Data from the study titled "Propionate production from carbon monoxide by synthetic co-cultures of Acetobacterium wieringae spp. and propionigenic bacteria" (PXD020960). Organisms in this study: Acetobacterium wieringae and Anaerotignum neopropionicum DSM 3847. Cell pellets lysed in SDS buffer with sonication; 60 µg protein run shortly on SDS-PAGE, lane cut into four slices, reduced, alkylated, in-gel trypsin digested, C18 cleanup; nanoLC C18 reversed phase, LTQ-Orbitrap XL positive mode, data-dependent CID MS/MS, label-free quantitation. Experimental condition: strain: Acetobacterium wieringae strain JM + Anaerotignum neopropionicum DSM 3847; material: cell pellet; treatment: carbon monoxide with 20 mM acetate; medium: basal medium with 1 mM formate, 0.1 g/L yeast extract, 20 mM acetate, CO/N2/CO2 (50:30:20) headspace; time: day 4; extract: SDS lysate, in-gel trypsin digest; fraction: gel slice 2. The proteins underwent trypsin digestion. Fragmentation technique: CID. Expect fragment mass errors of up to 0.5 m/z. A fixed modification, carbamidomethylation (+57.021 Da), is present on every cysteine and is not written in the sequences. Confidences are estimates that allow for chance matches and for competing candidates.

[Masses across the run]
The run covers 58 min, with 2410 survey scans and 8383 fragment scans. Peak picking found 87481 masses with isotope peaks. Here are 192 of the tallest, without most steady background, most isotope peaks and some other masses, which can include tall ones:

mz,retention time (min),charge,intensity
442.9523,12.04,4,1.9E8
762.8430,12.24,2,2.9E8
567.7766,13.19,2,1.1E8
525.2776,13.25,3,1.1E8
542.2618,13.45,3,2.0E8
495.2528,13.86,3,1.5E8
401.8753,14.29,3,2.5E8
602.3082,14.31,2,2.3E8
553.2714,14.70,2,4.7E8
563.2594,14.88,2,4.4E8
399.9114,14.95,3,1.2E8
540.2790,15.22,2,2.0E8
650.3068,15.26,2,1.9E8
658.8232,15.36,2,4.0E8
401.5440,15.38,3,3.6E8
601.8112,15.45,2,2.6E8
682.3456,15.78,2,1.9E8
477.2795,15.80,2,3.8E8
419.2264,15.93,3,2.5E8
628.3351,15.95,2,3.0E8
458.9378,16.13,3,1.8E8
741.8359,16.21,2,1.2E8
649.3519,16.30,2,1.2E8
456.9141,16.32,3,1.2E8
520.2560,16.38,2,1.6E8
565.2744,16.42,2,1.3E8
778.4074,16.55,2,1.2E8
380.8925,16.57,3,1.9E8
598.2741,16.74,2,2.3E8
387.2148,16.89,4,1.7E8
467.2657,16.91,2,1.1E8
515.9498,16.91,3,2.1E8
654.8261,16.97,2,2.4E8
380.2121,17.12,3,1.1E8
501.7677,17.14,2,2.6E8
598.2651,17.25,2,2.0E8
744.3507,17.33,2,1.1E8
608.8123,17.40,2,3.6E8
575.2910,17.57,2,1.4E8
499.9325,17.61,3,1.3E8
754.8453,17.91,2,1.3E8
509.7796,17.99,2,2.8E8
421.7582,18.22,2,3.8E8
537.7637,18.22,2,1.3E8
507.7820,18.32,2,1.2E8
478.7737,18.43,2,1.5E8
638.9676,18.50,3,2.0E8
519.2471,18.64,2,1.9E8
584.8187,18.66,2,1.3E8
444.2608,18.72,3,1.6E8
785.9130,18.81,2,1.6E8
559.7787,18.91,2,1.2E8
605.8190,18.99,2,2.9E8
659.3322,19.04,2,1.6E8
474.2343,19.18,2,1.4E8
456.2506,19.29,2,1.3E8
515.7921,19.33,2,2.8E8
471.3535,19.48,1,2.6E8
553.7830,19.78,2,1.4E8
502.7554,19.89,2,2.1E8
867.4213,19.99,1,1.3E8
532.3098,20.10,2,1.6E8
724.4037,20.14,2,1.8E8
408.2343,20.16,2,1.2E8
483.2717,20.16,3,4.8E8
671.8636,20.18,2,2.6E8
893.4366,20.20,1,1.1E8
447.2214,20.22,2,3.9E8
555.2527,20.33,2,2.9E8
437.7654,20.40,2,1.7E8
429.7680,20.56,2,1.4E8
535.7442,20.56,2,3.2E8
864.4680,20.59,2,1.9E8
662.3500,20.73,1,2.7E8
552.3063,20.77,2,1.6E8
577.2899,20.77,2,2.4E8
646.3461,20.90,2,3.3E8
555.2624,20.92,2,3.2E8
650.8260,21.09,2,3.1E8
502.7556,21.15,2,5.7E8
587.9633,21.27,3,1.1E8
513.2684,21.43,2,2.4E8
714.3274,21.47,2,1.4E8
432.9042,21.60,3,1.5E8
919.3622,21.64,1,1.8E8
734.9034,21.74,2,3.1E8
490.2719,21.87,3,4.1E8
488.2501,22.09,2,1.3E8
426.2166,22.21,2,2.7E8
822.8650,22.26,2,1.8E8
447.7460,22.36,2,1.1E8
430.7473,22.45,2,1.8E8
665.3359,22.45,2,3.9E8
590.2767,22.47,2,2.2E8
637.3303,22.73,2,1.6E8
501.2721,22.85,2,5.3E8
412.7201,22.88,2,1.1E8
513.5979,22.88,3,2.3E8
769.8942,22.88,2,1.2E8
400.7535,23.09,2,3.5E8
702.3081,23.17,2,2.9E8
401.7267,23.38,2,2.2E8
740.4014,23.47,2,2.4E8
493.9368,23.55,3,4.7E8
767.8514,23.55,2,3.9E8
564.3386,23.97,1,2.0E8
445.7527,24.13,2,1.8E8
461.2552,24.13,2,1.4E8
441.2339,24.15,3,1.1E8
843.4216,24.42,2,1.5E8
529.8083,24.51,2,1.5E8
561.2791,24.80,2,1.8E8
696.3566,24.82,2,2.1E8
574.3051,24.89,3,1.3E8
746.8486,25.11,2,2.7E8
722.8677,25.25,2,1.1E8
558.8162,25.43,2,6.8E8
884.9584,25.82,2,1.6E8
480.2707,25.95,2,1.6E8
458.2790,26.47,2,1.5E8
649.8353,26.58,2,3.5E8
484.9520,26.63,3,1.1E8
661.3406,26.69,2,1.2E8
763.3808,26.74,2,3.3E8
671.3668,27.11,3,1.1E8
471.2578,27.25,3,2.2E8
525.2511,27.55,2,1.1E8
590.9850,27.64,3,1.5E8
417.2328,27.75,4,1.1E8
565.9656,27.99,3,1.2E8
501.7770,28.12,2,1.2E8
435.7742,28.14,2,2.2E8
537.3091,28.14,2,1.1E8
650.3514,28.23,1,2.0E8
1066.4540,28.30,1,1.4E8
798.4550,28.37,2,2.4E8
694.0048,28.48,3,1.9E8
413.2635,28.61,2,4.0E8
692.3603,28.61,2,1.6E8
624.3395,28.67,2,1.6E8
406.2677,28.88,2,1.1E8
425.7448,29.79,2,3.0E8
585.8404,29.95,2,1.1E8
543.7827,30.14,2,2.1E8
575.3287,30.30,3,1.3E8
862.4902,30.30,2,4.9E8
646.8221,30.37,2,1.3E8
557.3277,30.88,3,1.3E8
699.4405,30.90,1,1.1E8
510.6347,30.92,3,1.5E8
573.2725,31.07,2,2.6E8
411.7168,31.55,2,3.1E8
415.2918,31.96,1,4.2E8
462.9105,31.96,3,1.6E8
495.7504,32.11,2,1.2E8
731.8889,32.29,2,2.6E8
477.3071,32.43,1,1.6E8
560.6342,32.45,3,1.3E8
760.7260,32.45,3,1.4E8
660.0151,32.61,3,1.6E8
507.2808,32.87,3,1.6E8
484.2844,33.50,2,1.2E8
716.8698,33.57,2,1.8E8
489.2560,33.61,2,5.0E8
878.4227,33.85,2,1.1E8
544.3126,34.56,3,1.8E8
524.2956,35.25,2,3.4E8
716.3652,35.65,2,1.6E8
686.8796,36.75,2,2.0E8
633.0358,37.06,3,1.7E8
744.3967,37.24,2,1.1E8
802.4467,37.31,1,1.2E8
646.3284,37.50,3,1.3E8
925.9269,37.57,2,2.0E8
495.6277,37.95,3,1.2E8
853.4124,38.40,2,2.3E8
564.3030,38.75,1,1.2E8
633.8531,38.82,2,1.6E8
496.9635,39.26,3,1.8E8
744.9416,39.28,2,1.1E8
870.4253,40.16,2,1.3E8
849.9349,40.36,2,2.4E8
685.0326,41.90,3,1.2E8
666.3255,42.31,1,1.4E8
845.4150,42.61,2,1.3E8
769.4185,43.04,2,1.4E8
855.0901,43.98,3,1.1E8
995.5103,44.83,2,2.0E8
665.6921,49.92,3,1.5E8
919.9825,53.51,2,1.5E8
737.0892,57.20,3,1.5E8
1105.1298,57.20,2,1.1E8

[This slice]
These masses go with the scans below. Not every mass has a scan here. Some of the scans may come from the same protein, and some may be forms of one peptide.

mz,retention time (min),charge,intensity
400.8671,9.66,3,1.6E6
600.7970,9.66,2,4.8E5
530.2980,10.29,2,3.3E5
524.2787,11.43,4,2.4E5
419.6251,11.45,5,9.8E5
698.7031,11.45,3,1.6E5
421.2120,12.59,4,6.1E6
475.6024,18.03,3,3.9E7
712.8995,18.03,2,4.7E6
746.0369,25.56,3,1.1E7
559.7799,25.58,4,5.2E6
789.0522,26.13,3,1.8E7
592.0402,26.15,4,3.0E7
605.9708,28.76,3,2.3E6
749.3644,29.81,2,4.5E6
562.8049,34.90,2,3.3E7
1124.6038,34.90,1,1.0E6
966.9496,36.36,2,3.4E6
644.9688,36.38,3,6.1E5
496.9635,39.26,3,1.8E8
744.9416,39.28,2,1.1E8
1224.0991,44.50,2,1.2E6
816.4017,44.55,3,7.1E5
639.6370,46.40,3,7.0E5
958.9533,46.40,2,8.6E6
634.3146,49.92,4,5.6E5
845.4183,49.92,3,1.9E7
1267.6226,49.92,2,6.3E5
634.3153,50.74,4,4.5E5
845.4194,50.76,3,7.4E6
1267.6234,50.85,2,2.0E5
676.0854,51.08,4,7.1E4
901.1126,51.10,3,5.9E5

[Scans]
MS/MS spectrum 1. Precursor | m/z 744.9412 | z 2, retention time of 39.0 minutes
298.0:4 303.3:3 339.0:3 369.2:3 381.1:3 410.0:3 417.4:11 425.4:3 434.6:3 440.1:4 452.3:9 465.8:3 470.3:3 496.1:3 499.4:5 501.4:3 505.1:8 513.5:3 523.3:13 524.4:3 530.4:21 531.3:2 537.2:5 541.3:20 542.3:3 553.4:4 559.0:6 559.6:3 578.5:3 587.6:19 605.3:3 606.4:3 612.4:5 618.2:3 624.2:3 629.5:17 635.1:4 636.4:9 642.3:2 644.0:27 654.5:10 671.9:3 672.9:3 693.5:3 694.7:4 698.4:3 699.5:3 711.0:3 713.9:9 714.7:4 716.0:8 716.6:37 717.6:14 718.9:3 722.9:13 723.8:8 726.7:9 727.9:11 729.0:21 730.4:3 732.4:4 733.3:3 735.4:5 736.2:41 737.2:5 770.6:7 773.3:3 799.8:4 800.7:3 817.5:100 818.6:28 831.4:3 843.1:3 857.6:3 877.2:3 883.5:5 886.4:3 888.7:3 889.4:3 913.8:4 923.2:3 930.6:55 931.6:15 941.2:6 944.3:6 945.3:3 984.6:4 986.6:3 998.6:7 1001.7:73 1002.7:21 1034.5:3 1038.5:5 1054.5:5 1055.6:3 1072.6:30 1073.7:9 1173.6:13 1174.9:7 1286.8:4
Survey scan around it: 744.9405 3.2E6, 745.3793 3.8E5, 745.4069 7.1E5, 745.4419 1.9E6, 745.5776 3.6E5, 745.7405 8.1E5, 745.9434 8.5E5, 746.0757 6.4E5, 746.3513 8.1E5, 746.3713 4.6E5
Peptide call: TTLTAAITSVLNKR (99%)
Protein: Elongation factor Tu (tufA_2, A0A1F2PCN9)
Peak identities:
- 817.5: y7
- 1001.7: y9
- 930.6: y8
- 736.2: p-H2O++
- 716.6: y6
- 1072.6: b11 or y10
- 818.6: y7 13C
- 644.0: y12++
- 1002.7: y9 13C
- 530.4: y4
- 541.3: b6-H2O
- 587.6: y11++
- 629.5: y5
- 931.6: y8 13C
- 717.6: y6 13C
- 1173.6: y11
- 417.4: y3 or b4
- 654.5: b7-H2O
- 612.4: y5-NH3
- 699.5: y6-NH3
- 470.3: b5-H2O
- 303.3: y2
- 542.3: b6-H2O 13C
- 698.4: y6-H2O

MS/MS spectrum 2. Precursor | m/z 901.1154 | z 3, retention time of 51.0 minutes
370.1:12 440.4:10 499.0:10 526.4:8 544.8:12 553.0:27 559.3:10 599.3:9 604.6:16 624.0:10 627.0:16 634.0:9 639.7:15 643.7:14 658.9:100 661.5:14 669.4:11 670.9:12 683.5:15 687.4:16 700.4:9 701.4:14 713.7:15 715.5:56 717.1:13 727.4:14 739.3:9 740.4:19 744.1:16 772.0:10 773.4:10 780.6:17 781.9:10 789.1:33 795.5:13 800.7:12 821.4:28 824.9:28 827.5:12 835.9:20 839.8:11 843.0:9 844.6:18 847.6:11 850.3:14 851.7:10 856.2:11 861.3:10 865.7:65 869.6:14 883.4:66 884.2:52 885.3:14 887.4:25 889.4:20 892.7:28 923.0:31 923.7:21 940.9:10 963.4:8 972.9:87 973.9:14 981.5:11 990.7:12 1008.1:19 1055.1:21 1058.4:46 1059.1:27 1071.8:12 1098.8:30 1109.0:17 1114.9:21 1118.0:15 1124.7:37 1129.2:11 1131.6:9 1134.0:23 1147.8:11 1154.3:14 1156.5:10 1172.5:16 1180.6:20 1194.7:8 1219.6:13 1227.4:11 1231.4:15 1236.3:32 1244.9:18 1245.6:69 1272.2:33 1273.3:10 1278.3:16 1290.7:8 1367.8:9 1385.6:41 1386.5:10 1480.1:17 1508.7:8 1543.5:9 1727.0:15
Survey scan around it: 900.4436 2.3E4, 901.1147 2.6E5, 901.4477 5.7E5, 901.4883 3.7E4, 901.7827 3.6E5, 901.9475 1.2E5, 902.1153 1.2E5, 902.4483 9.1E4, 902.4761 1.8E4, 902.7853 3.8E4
Peptide call: IVELMTAVDNWIPDPERDTDKPF (99%)
Protein: Elongation factor Tu (tufA_2, A0A1F2PCN9)
Peak identities:
- 658.9: y11++
- 972.9: y16++
- 865.7: y14++
- 715.5: y12++
- 1058.4: y18++
- 1385.6: b12
- 923.0: y15++
- 1098.8: b19++
- 1180.6: y20++
- 1008.1: y17++
- 740.4: b7-H2O
- 1244.9: y21++
- 687.4: b6
- 1219.6: y10
- 990.7: b17++
- 669.4: b6-H2O
- 861.3: y7-NH3
- 1386.5: b12 13C

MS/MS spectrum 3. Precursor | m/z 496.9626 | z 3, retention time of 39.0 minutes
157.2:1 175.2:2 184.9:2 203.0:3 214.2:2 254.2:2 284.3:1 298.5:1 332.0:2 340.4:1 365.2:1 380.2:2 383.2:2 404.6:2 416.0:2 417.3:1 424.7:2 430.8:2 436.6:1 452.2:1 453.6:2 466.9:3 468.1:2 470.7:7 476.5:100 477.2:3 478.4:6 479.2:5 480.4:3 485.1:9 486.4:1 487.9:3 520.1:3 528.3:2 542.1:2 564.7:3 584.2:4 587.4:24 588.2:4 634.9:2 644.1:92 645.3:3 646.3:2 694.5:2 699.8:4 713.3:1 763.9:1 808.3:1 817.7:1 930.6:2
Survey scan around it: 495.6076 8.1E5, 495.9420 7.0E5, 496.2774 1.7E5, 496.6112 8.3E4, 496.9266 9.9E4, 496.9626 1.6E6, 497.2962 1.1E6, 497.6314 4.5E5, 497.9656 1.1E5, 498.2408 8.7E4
Peptide call: TTLTAAITSVLNKR (99%)
Protein: Elongation factor Tu (tufA_2, A0A1F2PCN9)
Peak identities:
- 644.1: y12++
- 587.4: y11++
- 203.0: b2
- 634.9: y12-H2O++
- 694.5: y13++
- 430.8: b9++

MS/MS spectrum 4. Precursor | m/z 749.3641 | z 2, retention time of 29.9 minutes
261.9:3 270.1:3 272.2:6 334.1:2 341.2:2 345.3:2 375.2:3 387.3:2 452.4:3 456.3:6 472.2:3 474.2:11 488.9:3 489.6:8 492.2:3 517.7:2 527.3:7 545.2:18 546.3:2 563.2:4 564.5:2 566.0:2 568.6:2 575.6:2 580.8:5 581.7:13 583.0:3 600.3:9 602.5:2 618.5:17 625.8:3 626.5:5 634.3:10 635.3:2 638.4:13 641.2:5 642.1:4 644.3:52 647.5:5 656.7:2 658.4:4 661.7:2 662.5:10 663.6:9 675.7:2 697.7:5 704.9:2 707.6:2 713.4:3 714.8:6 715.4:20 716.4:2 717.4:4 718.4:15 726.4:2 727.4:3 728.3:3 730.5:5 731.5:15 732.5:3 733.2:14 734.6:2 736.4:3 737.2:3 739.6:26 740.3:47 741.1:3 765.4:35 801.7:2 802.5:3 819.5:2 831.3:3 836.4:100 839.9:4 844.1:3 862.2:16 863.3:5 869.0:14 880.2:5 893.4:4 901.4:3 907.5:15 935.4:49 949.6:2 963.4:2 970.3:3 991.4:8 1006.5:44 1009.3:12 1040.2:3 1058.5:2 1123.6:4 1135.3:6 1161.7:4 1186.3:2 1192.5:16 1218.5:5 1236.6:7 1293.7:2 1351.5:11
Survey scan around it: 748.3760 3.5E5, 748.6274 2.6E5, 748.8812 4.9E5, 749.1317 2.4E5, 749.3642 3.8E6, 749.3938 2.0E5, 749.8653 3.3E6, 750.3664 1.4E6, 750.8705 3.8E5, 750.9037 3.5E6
Peptide call: FGTGEAVAFENIDK (99%)
Protein: Elongation factor Tu (tufA_2, A0A1F2PCN9)
Peak identities:
- 836.4: y7
- 644.3: b7-H2O
- 935.4: y8
- 740.3: p-H2O++
- 1006.5: y9
- 765.4: y6
- 715.4: b8-H2O
- 545.2: b6-H2O
- 618.5: y5
- 1192.5: y11
- 733.2: b8
- 638.4: y12-H2O++
- 1009.3: b10
- 474.2: b5-H2O
- 1351.5: b13
- 634.3: a7
- 662.5: b7
- 600.3: y5-H2O
- 991.4: b10-H2O
- 1236.6: b12
- 1218.5: b12-H2O
- 563.2: b6
- 375.2: y3
- 492.2: b5
- 472.2: y4-NH3
- 1293.7: y12
- 716.4: b8-H2O 13C
- 546.3: b6-H2O 13C

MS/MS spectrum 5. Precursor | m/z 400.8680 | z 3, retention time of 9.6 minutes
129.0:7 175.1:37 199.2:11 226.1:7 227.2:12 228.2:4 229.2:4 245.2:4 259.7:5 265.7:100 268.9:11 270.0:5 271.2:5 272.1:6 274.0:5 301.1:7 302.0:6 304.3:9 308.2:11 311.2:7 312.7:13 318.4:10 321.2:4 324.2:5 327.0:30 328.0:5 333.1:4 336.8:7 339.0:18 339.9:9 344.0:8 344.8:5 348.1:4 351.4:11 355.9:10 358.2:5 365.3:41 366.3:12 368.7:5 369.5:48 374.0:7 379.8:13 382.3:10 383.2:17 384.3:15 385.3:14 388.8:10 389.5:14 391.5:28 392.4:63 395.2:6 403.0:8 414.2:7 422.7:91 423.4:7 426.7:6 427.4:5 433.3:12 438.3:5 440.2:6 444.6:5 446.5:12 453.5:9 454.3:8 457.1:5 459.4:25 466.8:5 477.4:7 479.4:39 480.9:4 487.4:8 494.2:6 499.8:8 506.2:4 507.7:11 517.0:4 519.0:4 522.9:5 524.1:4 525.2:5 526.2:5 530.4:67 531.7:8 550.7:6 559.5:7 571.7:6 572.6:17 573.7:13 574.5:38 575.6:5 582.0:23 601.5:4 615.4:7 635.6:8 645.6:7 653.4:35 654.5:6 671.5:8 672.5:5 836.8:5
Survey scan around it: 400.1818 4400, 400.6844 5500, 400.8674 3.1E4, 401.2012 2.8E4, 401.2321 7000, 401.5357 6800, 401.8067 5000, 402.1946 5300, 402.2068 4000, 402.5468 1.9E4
Peptide call: ENIDKAPEER (99%)
Protein: Elongation factor Tu (tufA_2, A0A1F2PCN9)
Peak identities:
- 265.7: y4++
- 422.7: y7++
- 530.4: y4
- 365.3: y6++
- 479.4: y8++
- 175.1: y1
- 433.3: y3
- 227.2: b2-NH3
- 304.3: y2
- 671.5: b6
- 672.5: b6 13C
- 601.5: y5

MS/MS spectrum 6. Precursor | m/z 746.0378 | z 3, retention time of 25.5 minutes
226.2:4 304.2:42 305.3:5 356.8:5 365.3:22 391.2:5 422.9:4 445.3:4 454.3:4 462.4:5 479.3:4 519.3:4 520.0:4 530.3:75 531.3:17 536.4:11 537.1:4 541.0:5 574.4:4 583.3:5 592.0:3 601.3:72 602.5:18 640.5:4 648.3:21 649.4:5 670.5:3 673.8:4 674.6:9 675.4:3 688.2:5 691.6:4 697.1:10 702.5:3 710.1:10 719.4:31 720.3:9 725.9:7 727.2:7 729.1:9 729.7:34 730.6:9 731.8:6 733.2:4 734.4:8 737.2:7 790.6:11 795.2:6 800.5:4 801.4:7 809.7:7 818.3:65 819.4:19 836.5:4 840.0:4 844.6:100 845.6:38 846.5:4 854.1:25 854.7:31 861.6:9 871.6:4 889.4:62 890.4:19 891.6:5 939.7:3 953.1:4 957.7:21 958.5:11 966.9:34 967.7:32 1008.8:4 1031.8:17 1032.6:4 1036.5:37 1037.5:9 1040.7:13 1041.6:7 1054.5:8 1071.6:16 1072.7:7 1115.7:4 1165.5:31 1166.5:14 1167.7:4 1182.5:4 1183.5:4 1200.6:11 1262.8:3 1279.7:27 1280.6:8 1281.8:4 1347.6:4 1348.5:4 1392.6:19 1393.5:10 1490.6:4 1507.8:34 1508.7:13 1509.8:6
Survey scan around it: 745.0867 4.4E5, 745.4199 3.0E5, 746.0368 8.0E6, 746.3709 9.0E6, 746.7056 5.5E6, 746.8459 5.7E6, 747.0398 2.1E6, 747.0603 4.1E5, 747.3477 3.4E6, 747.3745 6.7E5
Against scan 5, the neutral mass is about 1035.51 Da heavier. Shared peaks include scan 5's y4, y5, y6++ and y8++.
Peptide call: RFGTGEAVAFENIDKAPEER (99%)
Protein: Elongation factor Tu (tufA_2, A0A1F2PCN9)
Peak identities:
- 844.6: y7
- 530.3: y4
- 601.3: y5
- 818.3: b8 or b15++
- 889.4: b9
- 304.2: y2 or b2
- 845.6: y7 13C
- 1036.5: b10
- 1507.8: b14
- 729.7: y6
- 966.9: y18++ or b18++
- 1165.5: b11
- 719.4: b7
- 1279.7: b12
- 854.1: b16++
- 365.3: y6++
- 648.3: b6
- 957.7: y8
- 890.4: b9 13C
- 1392.6: b13
- 602.5: y5 13C
- 1031.8: b19++ or y19-H2O++
- 531.3: y4 13C
- 1071.6: y9
- 1166.5: b11 13C
- 1040.7: y19++
- 1508.7: b14 13C
- 1200.6: y10
- 536.4: y9++
- 1393.5: b13 13C
- 697.1: b13++
- 710.1: y12++
- 720.3: b7 13C
- 674.6: y11++
- 1037.5: b10 13C
- 730.6: y6 13C
- 1280.6: b12 13C
- 1054.5: y9-NH3
- 1072.7: y9 13C
- 801.4: b8-NH3
- 795.2: y14++
- 649.4: b6 13C
- 462.4: b4
- 1347.6: y11
- 800.5: b8-H2O
- 519.3: b5
- 1348.5: y11 13C
- 479.3: y8++
- 640.5: b12++

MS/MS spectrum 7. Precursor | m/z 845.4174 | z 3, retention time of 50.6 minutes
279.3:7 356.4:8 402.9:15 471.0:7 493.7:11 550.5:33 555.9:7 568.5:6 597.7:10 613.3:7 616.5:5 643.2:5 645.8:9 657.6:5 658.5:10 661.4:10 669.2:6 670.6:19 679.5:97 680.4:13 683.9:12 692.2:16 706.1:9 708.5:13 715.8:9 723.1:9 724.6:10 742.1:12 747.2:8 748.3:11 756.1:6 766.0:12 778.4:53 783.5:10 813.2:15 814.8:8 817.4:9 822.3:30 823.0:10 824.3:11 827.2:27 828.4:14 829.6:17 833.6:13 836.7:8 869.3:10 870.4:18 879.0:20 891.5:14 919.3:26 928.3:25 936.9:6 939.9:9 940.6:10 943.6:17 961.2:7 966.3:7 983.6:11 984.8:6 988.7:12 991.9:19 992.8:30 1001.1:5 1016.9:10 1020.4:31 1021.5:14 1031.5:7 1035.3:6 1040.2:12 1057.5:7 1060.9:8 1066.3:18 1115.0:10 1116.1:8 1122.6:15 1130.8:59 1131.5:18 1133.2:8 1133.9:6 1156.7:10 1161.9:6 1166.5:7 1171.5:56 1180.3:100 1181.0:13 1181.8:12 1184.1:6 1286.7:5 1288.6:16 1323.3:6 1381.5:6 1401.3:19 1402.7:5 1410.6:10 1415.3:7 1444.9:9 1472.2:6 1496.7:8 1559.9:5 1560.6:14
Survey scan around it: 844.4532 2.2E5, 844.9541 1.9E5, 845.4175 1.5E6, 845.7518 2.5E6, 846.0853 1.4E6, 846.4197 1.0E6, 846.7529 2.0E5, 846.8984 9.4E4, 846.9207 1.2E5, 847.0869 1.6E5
Peptide call: LNKVDMVDDEELLELVEM[Oxidation]EVR (99%)
Protein: Elongation factor Tu (tufA_2, A0A1F2PCN9)
Peak identities:
- 1180.3: b20++
- 679.5: y5
- 1130.8: b19++
- 1171.5: b20-H2O++
- 778.4: y6
- 550.5: y4
- 1020.4: y8
- 822.3: b14++
- 992.8: b17++
- 879.0: b15++
- 1288.6: b11
- 1021.5: y8 13C
- 891.5: y7
- 680.4: y5 13C
- 783.5: b7-NH3
- 661.4: y5-H2O
- 356.4: b3
- 1057.5: b18-H2O++
- 1031.5: y17-H2O++

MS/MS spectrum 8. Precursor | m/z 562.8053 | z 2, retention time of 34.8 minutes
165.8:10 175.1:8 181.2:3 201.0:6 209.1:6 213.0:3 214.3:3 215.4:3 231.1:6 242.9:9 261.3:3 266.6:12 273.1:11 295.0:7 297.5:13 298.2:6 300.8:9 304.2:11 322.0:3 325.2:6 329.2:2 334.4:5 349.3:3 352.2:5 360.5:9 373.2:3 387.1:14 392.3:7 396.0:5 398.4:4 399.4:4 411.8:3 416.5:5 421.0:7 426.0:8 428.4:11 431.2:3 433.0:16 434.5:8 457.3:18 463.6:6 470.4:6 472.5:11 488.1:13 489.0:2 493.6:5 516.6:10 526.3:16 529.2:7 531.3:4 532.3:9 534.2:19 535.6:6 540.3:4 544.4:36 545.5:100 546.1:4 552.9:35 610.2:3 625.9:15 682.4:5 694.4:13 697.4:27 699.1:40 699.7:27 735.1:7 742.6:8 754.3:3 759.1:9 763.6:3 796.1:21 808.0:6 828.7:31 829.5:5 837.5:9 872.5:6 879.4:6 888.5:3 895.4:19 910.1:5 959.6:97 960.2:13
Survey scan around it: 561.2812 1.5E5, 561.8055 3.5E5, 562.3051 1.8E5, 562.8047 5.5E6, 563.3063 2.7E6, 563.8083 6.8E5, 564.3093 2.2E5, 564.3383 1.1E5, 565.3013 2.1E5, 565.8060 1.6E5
Peptide call: KTVVTGIEMF (99%)
Protein: Elongation factor Tu (tufA_2, A0A1F2PCN9)
Peak identities:
- 959.6: b9
- 828.7: b8
- 697.4: y6
- 699.7: b7
- 895.4: y8
- 428.4: b4
- 682.4: b7-NH3
- 829.5: b8 13C
- 329.2: b3

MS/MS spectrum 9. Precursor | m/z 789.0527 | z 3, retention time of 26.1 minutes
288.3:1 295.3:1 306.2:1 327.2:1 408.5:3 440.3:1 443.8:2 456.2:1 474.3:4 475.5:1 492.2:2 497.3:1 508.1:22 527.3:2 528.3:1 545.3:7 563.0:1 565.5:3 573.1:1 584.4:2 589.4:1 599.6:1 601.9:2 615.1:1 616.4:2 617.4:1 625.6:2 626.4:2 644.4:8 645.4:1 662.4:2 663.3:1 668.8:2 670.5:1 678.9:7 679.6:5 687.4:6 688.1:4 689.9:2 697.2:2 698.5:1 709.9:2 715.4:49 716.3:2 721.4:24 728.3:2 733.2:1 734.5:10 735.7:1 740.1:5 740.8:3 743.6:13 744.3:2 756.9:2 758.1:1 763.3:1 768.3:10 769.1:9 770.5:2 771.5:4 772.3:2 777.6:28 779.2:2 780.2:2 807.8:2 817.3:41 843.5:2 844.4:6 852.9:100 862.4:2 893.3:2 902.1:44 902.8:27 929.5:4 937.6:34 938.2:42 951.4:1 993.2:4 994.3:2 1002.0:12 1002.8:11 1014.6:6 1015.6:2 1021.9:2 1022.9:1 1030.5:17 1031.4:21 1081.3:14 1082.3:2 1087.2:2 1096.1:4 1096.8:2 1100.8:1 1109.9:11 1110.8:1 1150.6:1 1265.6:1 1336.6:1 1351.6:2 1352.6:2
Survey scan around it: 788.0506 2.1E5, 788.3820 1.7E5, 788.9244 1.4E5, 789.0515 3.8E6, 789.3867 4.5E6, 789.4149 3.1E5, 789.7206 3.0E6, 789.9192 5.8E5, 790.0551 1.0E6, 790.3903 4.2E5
Peptide call: FGTGEAVAFENIDKAPEERER (99%)
Protein: Elongation factor Tu (tufA_2, A0A1F2PCN9)
Peak identities:
- 852.9: y14++
- 902.1: y15++
- 817.3: y13++
- 937.6: y16++
- 721.4: y19+++
- 508.1: y8++
- 1031.4: b19++
- 1030.5: y18++
- 1081.3: y19++
- 743.6: y12++
- 1002.0: y17++
- 1109.9: y20++
- 644.4: b7-H2O
- 678.9: y11++
- 1014.6: y8
- 993.2: y17-H2O++
- 1096.1: b20++
- 474.3: b5-H2O
- 565.5: y9++
- 662.4: b7
- 443.8: y7++
- 1351.6: b13
- 1015.6: y8 13C
- 1087.2: b20-H2O++
- 1352.6: b13 13C
- 645.4: b7-H2O 13C
- 475.5: b5-H2O 13C
- 663.3: b7 13C

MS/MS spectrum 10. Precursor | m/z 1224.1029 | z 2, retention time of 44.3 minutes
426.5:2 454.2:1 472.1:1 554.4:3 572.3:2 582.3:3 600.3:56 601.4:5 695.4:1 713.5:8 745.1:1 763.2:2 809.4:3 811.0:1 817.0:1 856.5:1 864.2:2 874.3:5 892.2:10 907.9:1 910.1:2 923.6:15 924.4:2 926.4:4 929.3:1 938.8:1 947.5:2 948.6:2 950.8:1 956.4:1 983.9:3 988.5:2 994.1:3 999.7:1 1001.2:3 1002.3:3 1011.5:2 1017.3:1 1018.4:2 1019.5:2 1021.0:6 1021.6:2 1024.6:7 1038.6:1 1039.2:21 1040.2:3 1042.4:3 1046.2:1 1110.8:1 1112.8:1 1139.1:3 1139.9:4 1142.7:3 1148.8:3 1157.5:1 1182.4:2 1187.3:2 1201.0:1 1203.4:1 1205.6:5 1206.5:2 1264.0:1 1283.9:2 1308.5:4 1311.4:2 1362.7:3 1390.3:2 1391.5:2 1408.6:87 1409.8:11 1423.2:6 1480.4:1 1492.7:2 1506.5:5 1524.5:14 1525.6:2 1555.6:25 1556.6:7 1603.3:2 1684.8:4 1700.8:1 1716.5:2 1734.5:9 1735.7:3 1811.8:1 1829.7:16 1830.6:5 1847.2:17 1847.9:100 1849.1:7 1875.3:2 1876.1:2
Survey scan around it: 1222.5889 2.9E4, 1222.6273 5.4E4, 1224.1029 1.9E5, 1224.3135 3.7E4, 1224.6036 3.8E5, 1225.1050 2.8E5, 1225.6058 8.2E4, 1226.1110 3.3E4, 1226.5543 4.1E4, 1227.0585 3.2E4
Peptide call: ELLDEYEFPGDDTPIIPGSALR (99%)
Protein: a variant or close relative of Elongation factor Tu (tufA_2, A0A1F2PCN9)
Peak identities:
- 1847.9: y17
- 1408.6: y14
- 600.3: y6 or b5
- 1555.6: y15
- 1039.2: b8
- 1829.7: b16-H2O
- 923.6: y9
- 1524.5: b13
- 892.2: b7
- 1734.5: b15
- 713.5: y7
- 1024.6: y10
- 1556.6: y15 13C
- 1506.5: b13-H2O
- 874.3: b7-H2O
- 1830.6: b16-H2O 13C
- 1308.5: b11
- 1684.8: y16
- 809.4: y8-NH3
- 1735.7: b15 13C
- 1040.2: b8 13C
- 1525.6: b13 13C

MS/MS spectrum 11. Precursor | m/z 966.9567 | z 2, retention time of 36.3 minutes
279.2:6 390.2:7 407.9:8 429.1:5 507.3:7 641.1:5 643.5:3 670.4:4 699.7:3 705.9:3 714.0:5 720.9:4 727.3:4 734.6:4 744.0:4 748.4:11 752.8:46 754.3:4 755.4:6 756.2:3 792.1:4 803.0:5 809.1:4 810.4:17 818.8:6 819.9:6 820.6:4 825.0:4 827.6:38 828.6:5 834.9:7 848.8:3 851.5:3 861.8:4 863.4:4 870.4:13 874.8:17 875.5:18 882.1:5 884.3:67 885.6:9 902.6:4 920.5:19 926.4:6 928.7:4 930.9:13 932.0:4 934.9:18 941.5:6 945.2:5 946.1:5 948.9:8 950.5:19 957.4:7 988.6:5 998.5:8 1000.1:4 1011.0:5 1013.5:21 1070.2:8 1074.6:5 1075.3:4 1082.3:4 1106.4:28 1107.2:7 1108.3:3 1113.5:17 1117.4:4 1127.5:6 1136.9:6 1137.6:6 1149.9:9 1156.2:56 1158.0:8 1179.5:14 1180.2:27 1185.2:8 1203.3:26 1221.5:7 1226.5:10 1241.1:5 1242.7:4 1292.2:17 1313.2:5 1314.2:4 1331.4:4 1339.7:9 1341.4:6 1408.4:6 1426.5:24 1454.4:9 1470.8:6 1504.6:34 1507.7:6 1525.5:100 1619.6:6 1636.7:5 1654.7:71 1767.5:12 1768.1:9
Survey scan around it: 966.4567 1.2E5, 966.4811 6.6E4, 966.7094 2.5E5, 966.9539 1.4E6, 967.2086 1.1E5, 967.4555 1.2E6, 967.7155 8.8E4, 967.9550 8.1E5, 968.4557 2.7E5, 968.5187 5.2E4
Peptide call: ALEDPDGEWGDKIVELM[Oxidation] (90%)
Protein: Elongation factor Tu (tufA_2, A0A1F2PCN9)
Peak identities:
- 1525.5: b14
- 1654.7: b15
- 884.3: b16++
- 752.8: y13++
- 827.6: b15++
- 1504.6: y13
- 1106.4: y9
- 1426.5: b13
- 1013.5: b9
- 920.5: y8
- 810.4: y14++
- 874.8: y15++
- 748.4: y6
- 1185.2: b11
- 407.9: y3
- 1070.2: b10
- 507.3: y4
- 1619.6: y14
- 1408.4: b13-H2O
- 1507.7: b14-H2O
- 279.2: y2
- 1636.7: b15-H2O
- 641.1: b6
- 429.1: b4
- 863.4: y7
- 809.1: b8-H2O

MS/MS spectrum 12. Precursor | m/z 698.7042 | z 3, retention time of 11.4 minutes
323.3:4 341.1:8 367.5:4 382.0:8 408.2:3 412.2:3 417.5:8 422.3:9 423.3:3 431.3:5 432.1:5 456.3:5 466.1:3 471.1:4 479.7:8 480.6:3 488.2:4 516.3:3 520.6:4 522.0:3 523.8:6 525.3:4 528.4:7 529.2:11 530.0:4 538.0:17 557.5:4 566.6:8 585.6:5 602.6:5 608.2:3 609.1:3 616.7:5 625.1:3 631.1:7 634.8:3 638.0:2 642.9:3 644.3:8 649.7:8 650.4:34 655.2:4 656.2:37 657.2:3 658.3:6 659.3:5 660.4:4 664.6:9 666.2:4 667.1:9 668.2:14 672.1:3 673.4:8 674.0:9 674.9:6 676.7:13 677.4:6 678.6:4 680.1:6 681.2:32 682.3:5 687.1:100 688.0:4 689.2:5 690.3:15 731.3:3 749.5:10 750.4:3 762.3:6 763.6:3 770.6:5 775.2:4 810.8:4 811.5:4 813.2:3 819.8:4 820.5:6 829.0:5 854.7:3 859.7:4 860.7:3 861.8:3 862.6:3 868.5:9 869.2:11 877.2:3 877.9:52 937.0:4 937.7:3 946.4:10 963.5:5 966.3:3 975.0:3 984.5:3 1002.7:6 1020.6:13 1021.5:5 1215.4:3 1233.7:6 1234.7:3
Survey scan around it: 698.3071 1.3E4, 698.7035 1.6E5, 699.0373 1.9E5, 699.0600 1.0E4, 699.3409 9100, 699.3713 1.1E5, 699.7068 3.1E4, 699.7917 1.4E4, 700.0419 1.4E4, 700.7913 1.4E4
Peptide call: ERNKPHVNVGTIGHVDHGK (99%)
Protein: Elongation factor Tu (tufA_2, A0A1F2PCN9)
Peak identities:
- 877.9: b16++
- 650.4: b18+++
- 538.0: b9++
- 1020.6: y10
- 529.2: b9-H2O++ or b9-NH3++
- 749.5: y7
- 946.4: b17++ or y9-NH3
- 667.1: y13++
- 664.6: b12-H2O++
- 868.5: b16-H2O++
- 382.0: b6++
- 528.4: b4
- 1233.7: y12
- 1021.5: y10 13C
- 456.3: y4
- 963.5: y9
- 1234.7: y12 13C
- 862.6: y8
- 750.4: y7 13C

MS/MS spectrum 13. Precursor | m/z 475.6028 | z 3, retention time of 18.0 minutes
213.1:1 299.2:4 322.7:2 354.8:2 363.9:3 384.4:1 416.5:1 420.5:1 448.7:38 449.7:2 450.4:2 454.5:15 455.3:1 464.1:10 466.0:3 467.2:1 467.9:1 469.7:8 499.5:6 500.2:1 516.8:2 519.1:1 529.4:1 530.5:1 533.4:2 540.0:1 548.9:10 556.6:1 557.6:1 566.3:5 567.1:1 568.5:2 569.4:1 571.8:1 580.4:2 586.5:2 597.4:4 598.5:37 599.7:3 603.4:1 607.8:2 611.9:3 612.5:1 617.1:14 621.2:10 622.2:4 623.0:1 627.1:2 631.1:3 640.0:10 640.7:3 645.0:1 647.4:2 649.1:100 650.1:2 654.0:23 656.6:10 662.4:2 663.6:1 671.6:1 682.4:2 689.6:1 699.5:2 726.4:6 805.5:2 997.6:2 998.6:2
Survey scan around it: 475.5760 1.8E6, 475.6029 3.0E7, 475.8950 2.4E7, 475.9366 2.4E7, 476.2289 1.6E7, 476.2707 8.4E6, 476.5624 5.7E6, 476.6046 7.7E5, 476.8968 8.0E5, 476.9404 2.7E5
Peptide call: KTVVTGIEM[Oxidation]FRK (99%)
Protein: Elongation factor Tu (tufA_2, A0A1F2PCN9)
Peak identities:
- 649.1: y11++
- 448.7: y7++
- 598.5: y10++
- 548.9: y9++
- 640.0: b11++ or y11-H2O++
- 469.7: p-H2O+++
- 499.5: y8++
- 726.4: y5
- 299.2: y4++
- 597.4: y4
- 363.9: y5++
- 997.6: y8

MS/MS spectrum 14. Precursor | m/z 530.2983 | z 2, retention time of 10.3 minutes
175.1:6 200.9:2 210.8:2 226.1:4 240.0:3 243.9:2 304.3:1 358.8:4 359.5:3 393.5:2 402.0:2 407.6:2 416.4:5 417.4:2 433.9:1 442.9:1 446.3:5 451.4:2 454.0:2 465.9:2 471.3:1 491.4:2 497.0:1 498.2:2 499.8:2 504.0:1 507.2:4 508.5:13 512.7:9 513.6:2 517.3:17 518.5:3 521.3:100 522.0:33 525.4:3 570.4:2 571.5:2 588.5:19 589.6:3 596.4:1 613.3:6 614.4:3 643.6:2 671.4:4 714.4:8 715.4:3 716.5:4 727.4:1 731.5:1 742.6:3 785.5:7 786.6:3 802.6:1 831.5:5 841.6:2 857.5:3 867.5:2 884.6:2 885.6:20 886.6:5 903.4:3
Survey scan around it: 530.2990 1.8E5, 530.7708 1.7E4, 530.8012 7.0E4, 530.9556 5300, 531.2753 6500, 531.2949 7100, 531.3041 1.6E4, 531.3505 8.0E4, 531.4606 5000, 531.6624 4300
Peptide call: GTVATGRIER (75%) or another sequence or form (25%)
Protein: Elongation factor Tu (tufA_2, A0A1F2PCN9), if the peptide is right
Peak identities:
- 521.3: p-H2O++
- 885.6: b9
- 714.4: y6-NH3
- 785.5: y7-NH3
- 175.1: y1
- 613.3: y5-NH3
- 886.6: b9 13C
- 614.4: y5-NH3 13C
- 715.4: y6-NH3 13C
- 857.5: a9
- 786.6: y7-NH3 13C

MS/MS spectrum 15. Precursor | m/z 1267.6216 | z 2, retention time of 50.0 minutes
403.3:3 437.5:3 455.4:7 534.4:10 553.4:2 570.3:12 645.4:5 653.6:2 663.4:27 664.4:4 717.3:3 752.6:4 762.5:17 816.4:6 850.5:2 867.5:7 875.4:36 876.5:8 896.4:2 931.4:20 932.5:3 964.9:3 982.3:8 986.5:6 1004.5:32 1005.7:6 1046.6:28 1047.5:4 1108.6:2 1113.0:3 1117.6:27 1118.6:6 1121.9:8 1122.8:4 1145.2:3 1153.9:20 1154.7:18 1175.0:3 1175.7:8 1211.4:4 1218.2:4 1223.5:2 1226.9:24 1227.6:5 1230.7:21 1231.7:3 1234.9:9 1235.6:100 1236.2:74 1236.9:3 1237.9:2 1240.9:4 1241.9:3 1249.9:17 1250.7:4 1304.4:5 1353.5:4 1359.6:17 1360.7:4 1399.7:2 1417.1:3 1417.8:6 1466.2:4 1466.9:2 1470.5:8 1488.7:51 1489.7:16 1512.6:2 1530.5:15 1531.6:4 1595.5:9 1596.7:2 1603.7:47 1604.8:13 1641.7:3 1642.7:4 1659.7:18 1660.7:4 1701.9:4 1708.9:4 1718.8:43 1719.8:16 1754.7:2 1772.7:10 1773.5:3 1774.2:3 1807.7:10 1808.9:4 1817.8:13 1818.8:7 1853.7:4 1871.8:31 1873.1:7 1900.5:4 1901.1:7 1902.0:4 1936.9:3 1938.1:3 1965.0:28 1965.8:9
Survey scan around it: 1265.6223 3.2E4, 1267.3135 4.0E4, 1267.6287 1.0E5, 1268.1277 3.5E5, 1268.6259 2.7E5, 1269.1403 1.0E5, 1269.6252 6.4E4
Peptide call: LNKVDM[Oxidation]VDDEELLELVEMEVR (99%)
Protein: Elongation factor Tu (tufA_2, A0A1F2PCN9)
Peak identities:
- 1488.7: y12
- 1603.7: y13
- 1718.8: y14
- 875.4: y7
- 1004.5: y8
- 1871.8: b16
- 1046.6: b9
- 1965.0: y16
- 1117.6: y9
- 663.4: y5
- 1230.7: y10
- 1153.9: y19++
- 931.4: b8
- 1659.7: b14
- 1359.6: y11
- 762.5: y6
- 1719.8: y14 13C
- 1489.7: y12 13C
- 1530.5: b13
- 1817.8: y15
- 1604.8: y13 13C
- 570.3: b5
- 1772.7: b15
- 534.4: y4
- 1965.8: y16 13C
- 876.5: y7 13C
- 455.4: b4
- 1818.8: y15 13C
- 1118.6: y9 13C
- 986.5: y8-H2O
- 1417.8: b12
- 816.4: b7
- 645.4: y5-H2O
- 1304.4: b11
- 1660.7: b14 13C
- 1047.5: b9 13C
- 664.4: y5 13C
- 1531.6: b13 13C
- 1642.7: b14-NH3
- 1360.7: y11 13C
- 1641.7: b14-H2O
- 932.5: b8 13C
- 717.3: b6
- 403.3: y3
- 1231.7: y10 13C
- 1754.7: b15-H2O
- 1399.7: b12-H2O
- 553.4: b5-NH3
- 1512.6: b13-H2O

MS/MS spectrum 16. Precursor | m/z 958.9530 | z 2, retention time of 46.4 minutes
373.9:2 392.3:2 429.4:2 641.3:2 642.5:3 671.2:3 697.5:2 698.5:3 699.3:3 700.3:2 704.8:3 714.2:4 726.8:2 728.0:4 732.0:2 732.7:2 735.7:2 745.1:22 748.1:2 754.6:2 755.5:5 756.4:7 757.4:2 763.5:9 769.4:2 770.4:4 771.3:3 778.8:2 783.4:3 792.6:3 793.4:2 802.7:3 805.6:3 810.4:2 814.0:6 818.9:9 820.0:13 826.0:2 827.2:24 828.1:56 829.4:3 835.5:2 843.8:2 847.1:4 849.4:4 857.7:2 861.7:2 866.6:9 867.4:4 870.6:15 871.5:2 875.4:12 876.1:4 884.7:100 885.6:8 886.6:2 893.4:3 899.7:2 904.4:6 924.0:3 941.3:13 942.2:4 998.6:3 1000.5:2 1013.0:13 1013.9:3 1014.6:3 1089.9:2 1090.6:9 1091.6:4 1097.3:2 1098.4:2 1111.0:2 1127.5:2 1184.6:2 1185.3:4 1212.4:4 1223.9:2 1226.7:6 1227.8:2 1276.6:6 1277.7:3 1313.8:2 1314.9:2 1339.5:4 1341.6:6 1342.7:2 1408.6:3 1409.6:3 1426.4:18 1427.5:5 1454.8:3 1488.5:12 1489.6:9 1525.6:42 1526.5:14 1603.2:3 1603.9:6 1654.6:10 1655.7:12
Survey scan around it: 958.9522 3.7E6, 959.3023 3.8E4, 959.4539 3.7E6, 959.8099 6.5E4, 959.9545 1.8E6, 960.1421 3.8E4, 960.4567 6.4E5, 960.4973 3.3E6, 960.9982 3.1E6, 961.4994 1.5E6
Compared with scan 11, this peptide measures about 16.01 Da lighter. Recurring here: that scan's b11, b13, b14, b15, b15++ and b16++. Shifted by that mass, divided by the ion's charge: scan 11's y8 to 904.4, y9 to 1090.6, y13 to 1488.5, y13++ to 745.1, y15++ to 866.6.
Peptide call: ALEDPDGEWGDKIVELM (99%)
Protein: Elongation factor Tu (tufA_2, A0A1F2PCN9)
Peak identities:
- 884.7: b16++
- 828.1: b15++
- 1525.6: b14
- 827.2: b8
- 745.1: y13++
- 1426.4: b13
- 1526.5: b14 13C
- 875.4: b16-H2O++
- 1488.5: y13
- 1654.6: b15
- 763.5: b14++
- 818.9: b15-H2O++
- 1489.6: y13 13C
- 1090.6: y9
- 866.6: y15++
- 904.4: y8
- 1276.6: y11
- 1427.5: b13 13C
- 1185.3: b11
- 1091.6: y9 13C
- 1408.6: b13-H2O
- 1277.7: y11 13C

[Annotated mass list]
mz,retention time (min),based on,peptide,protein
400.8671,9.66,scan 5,ENIDKAPEER,Elongation factor Tu (A0A1F2PCN9)
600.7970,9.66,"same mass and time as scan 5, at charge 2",ENIDKAPEER,Elongation factor Tu (A0A1F2PCN9)
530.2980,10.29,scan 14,GTVATGRIER (uncertain),"Elongation factor Tu (A0A1F2PCN9), if the peptide is right"
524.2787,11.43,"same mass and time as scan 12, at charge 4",ERNKPHVNVGTIGHVDHGK,Elongation factor Tu (A0A1F2PCN9)
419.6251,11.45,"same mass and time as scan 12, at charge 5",ERNKPHVNVGTIGHVDHGK,Elongation factor Tu (A0A1F2PCN9)
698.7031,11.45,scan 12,ERNKPHVNVGTIGHVDHGK,Elongation factor Tu (A0A1F2PCN9)
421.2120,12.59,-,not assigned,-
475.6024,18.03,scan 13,KTVVTGIEM[Oxidation]FRK,Elongation factor Tu (A0A1F2PCN9)
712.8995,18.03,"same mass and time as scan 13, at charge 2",KTVVTGIEM[Oxidation]FRK,Elongation factor Tu (A0A1F2PCN9)
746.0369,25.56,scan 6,RFGTGEAVAFENIDKAPEER,Elongation factor Tu (A0A1F2PCN9)
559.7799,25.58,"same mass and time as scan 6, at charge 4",RFGTGEAVAFENIDKAPEER,Elongation factor Tu (A0A1F2PCN9)
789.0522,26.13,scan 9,FGTGEAVAFENIDKAPEERER,Elongation factor Tu (A0A1F2PCN9)
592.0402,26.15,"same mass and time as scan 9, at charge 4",FGTGEAVAFENIDKAPEERER,Elongation factor Tu (A0A1F2PCN9)
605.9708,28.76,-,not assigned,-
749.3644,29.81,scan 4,FGTGEAVAFENIDK,Elongation factor Tu (A0A1F2PCN9)
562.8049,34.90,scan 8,KTVVTGIEMF,Elongation factor Tu (A0A1F2PCN9)
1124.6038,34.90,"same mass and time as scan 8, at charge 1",KTVVTGIEMF,Elongation factor Tu (A0A1F2PCN9)
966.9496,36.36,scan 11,ALEDPDGEWGDKIVELM[Oxidation],Elongation factor Tu (A0A1F2PCN9)
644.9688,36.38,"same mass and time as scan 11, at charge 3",ALEDPDGEWGDKIVELM[Oxidation],Elongation factor Tu (A0A1F2PCN9)
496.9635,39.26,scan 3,TTLTAAITSVLNKR,Elongation factor Tu (A0A1F2PCN9)
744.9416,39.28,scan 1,TTLTAAITSVLNKR,Elongation factor Tu (A0A1F2PCN9)
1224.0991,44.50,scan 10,ELLDEYEFPGDDTPIIPGSALR,a variant or close relative of Elongation factor Tu (A0A1F2PCN9)
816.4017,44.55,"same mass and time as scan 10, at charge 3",ELLDEYEFPGDDTPIIPGSALR,a variant or close relative of Elongation factor Tu (A0A1F2PCN9)
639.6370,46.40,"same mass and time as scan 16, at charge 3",ALEDPDGEWGDKIVELM,Elongation factor Tu (A0A1F2PCN9)
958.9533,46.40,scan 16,ALEDPDGEWGDKIVELM,Elongation factor Tu (A0A1F2PCN9)
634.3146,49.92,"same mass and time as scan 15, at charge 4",LNKVDM[Oxidation]VDDEELLELVEMEVR,Elongation factor Tu (A0A1F2PCN9)
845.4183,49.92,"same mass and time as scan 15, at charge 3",LNKVDM[Oxidation]VDDEELLELVEMEVR,Elongation factor Tu (A0A1F2PCN9)
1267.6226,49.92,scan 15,LNKVDM[Oxidation]VDDEELLELVEMEVR,Elongation factor Tu (A0A1F2PCN9)
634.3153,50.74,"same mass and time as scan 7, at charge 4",LNKVDMVDDEELLELVEM[Oxidation]EVR,Elongation factor Tu (A0A1F2PCN9)
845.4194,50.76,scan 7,LNKVDMVDDEELLELVEM[Oxidation]EVR,Elongation factor Tu (A0A1F2PCN9)
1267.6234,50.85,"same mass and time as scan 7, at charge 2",LNKVDMVDDEELLELVEM[Oxidation]EVR,Elongation factor Tu (A0A1F2PCN9)
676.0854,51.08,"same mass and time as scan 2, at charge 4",IVELMTAVDNWIPDPERDTDKPF,Elongation factor Tu (A0A1F2PCN9)
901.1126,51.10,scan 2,IVELMTAVDNWIPDPERDTDKPF,Elongation factor Tu (A0A1F2PCN9)

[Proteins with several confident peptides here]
- Scans 1, 2, 3, 4, 5, 6, 7, 8, 9, 10, 11, 12, 13, 15 and 16: 12 peptides of Elongation factor Tu (tufA_2, A0A1F2PCN9) or of its close relatives. Scan 14 may belong here too.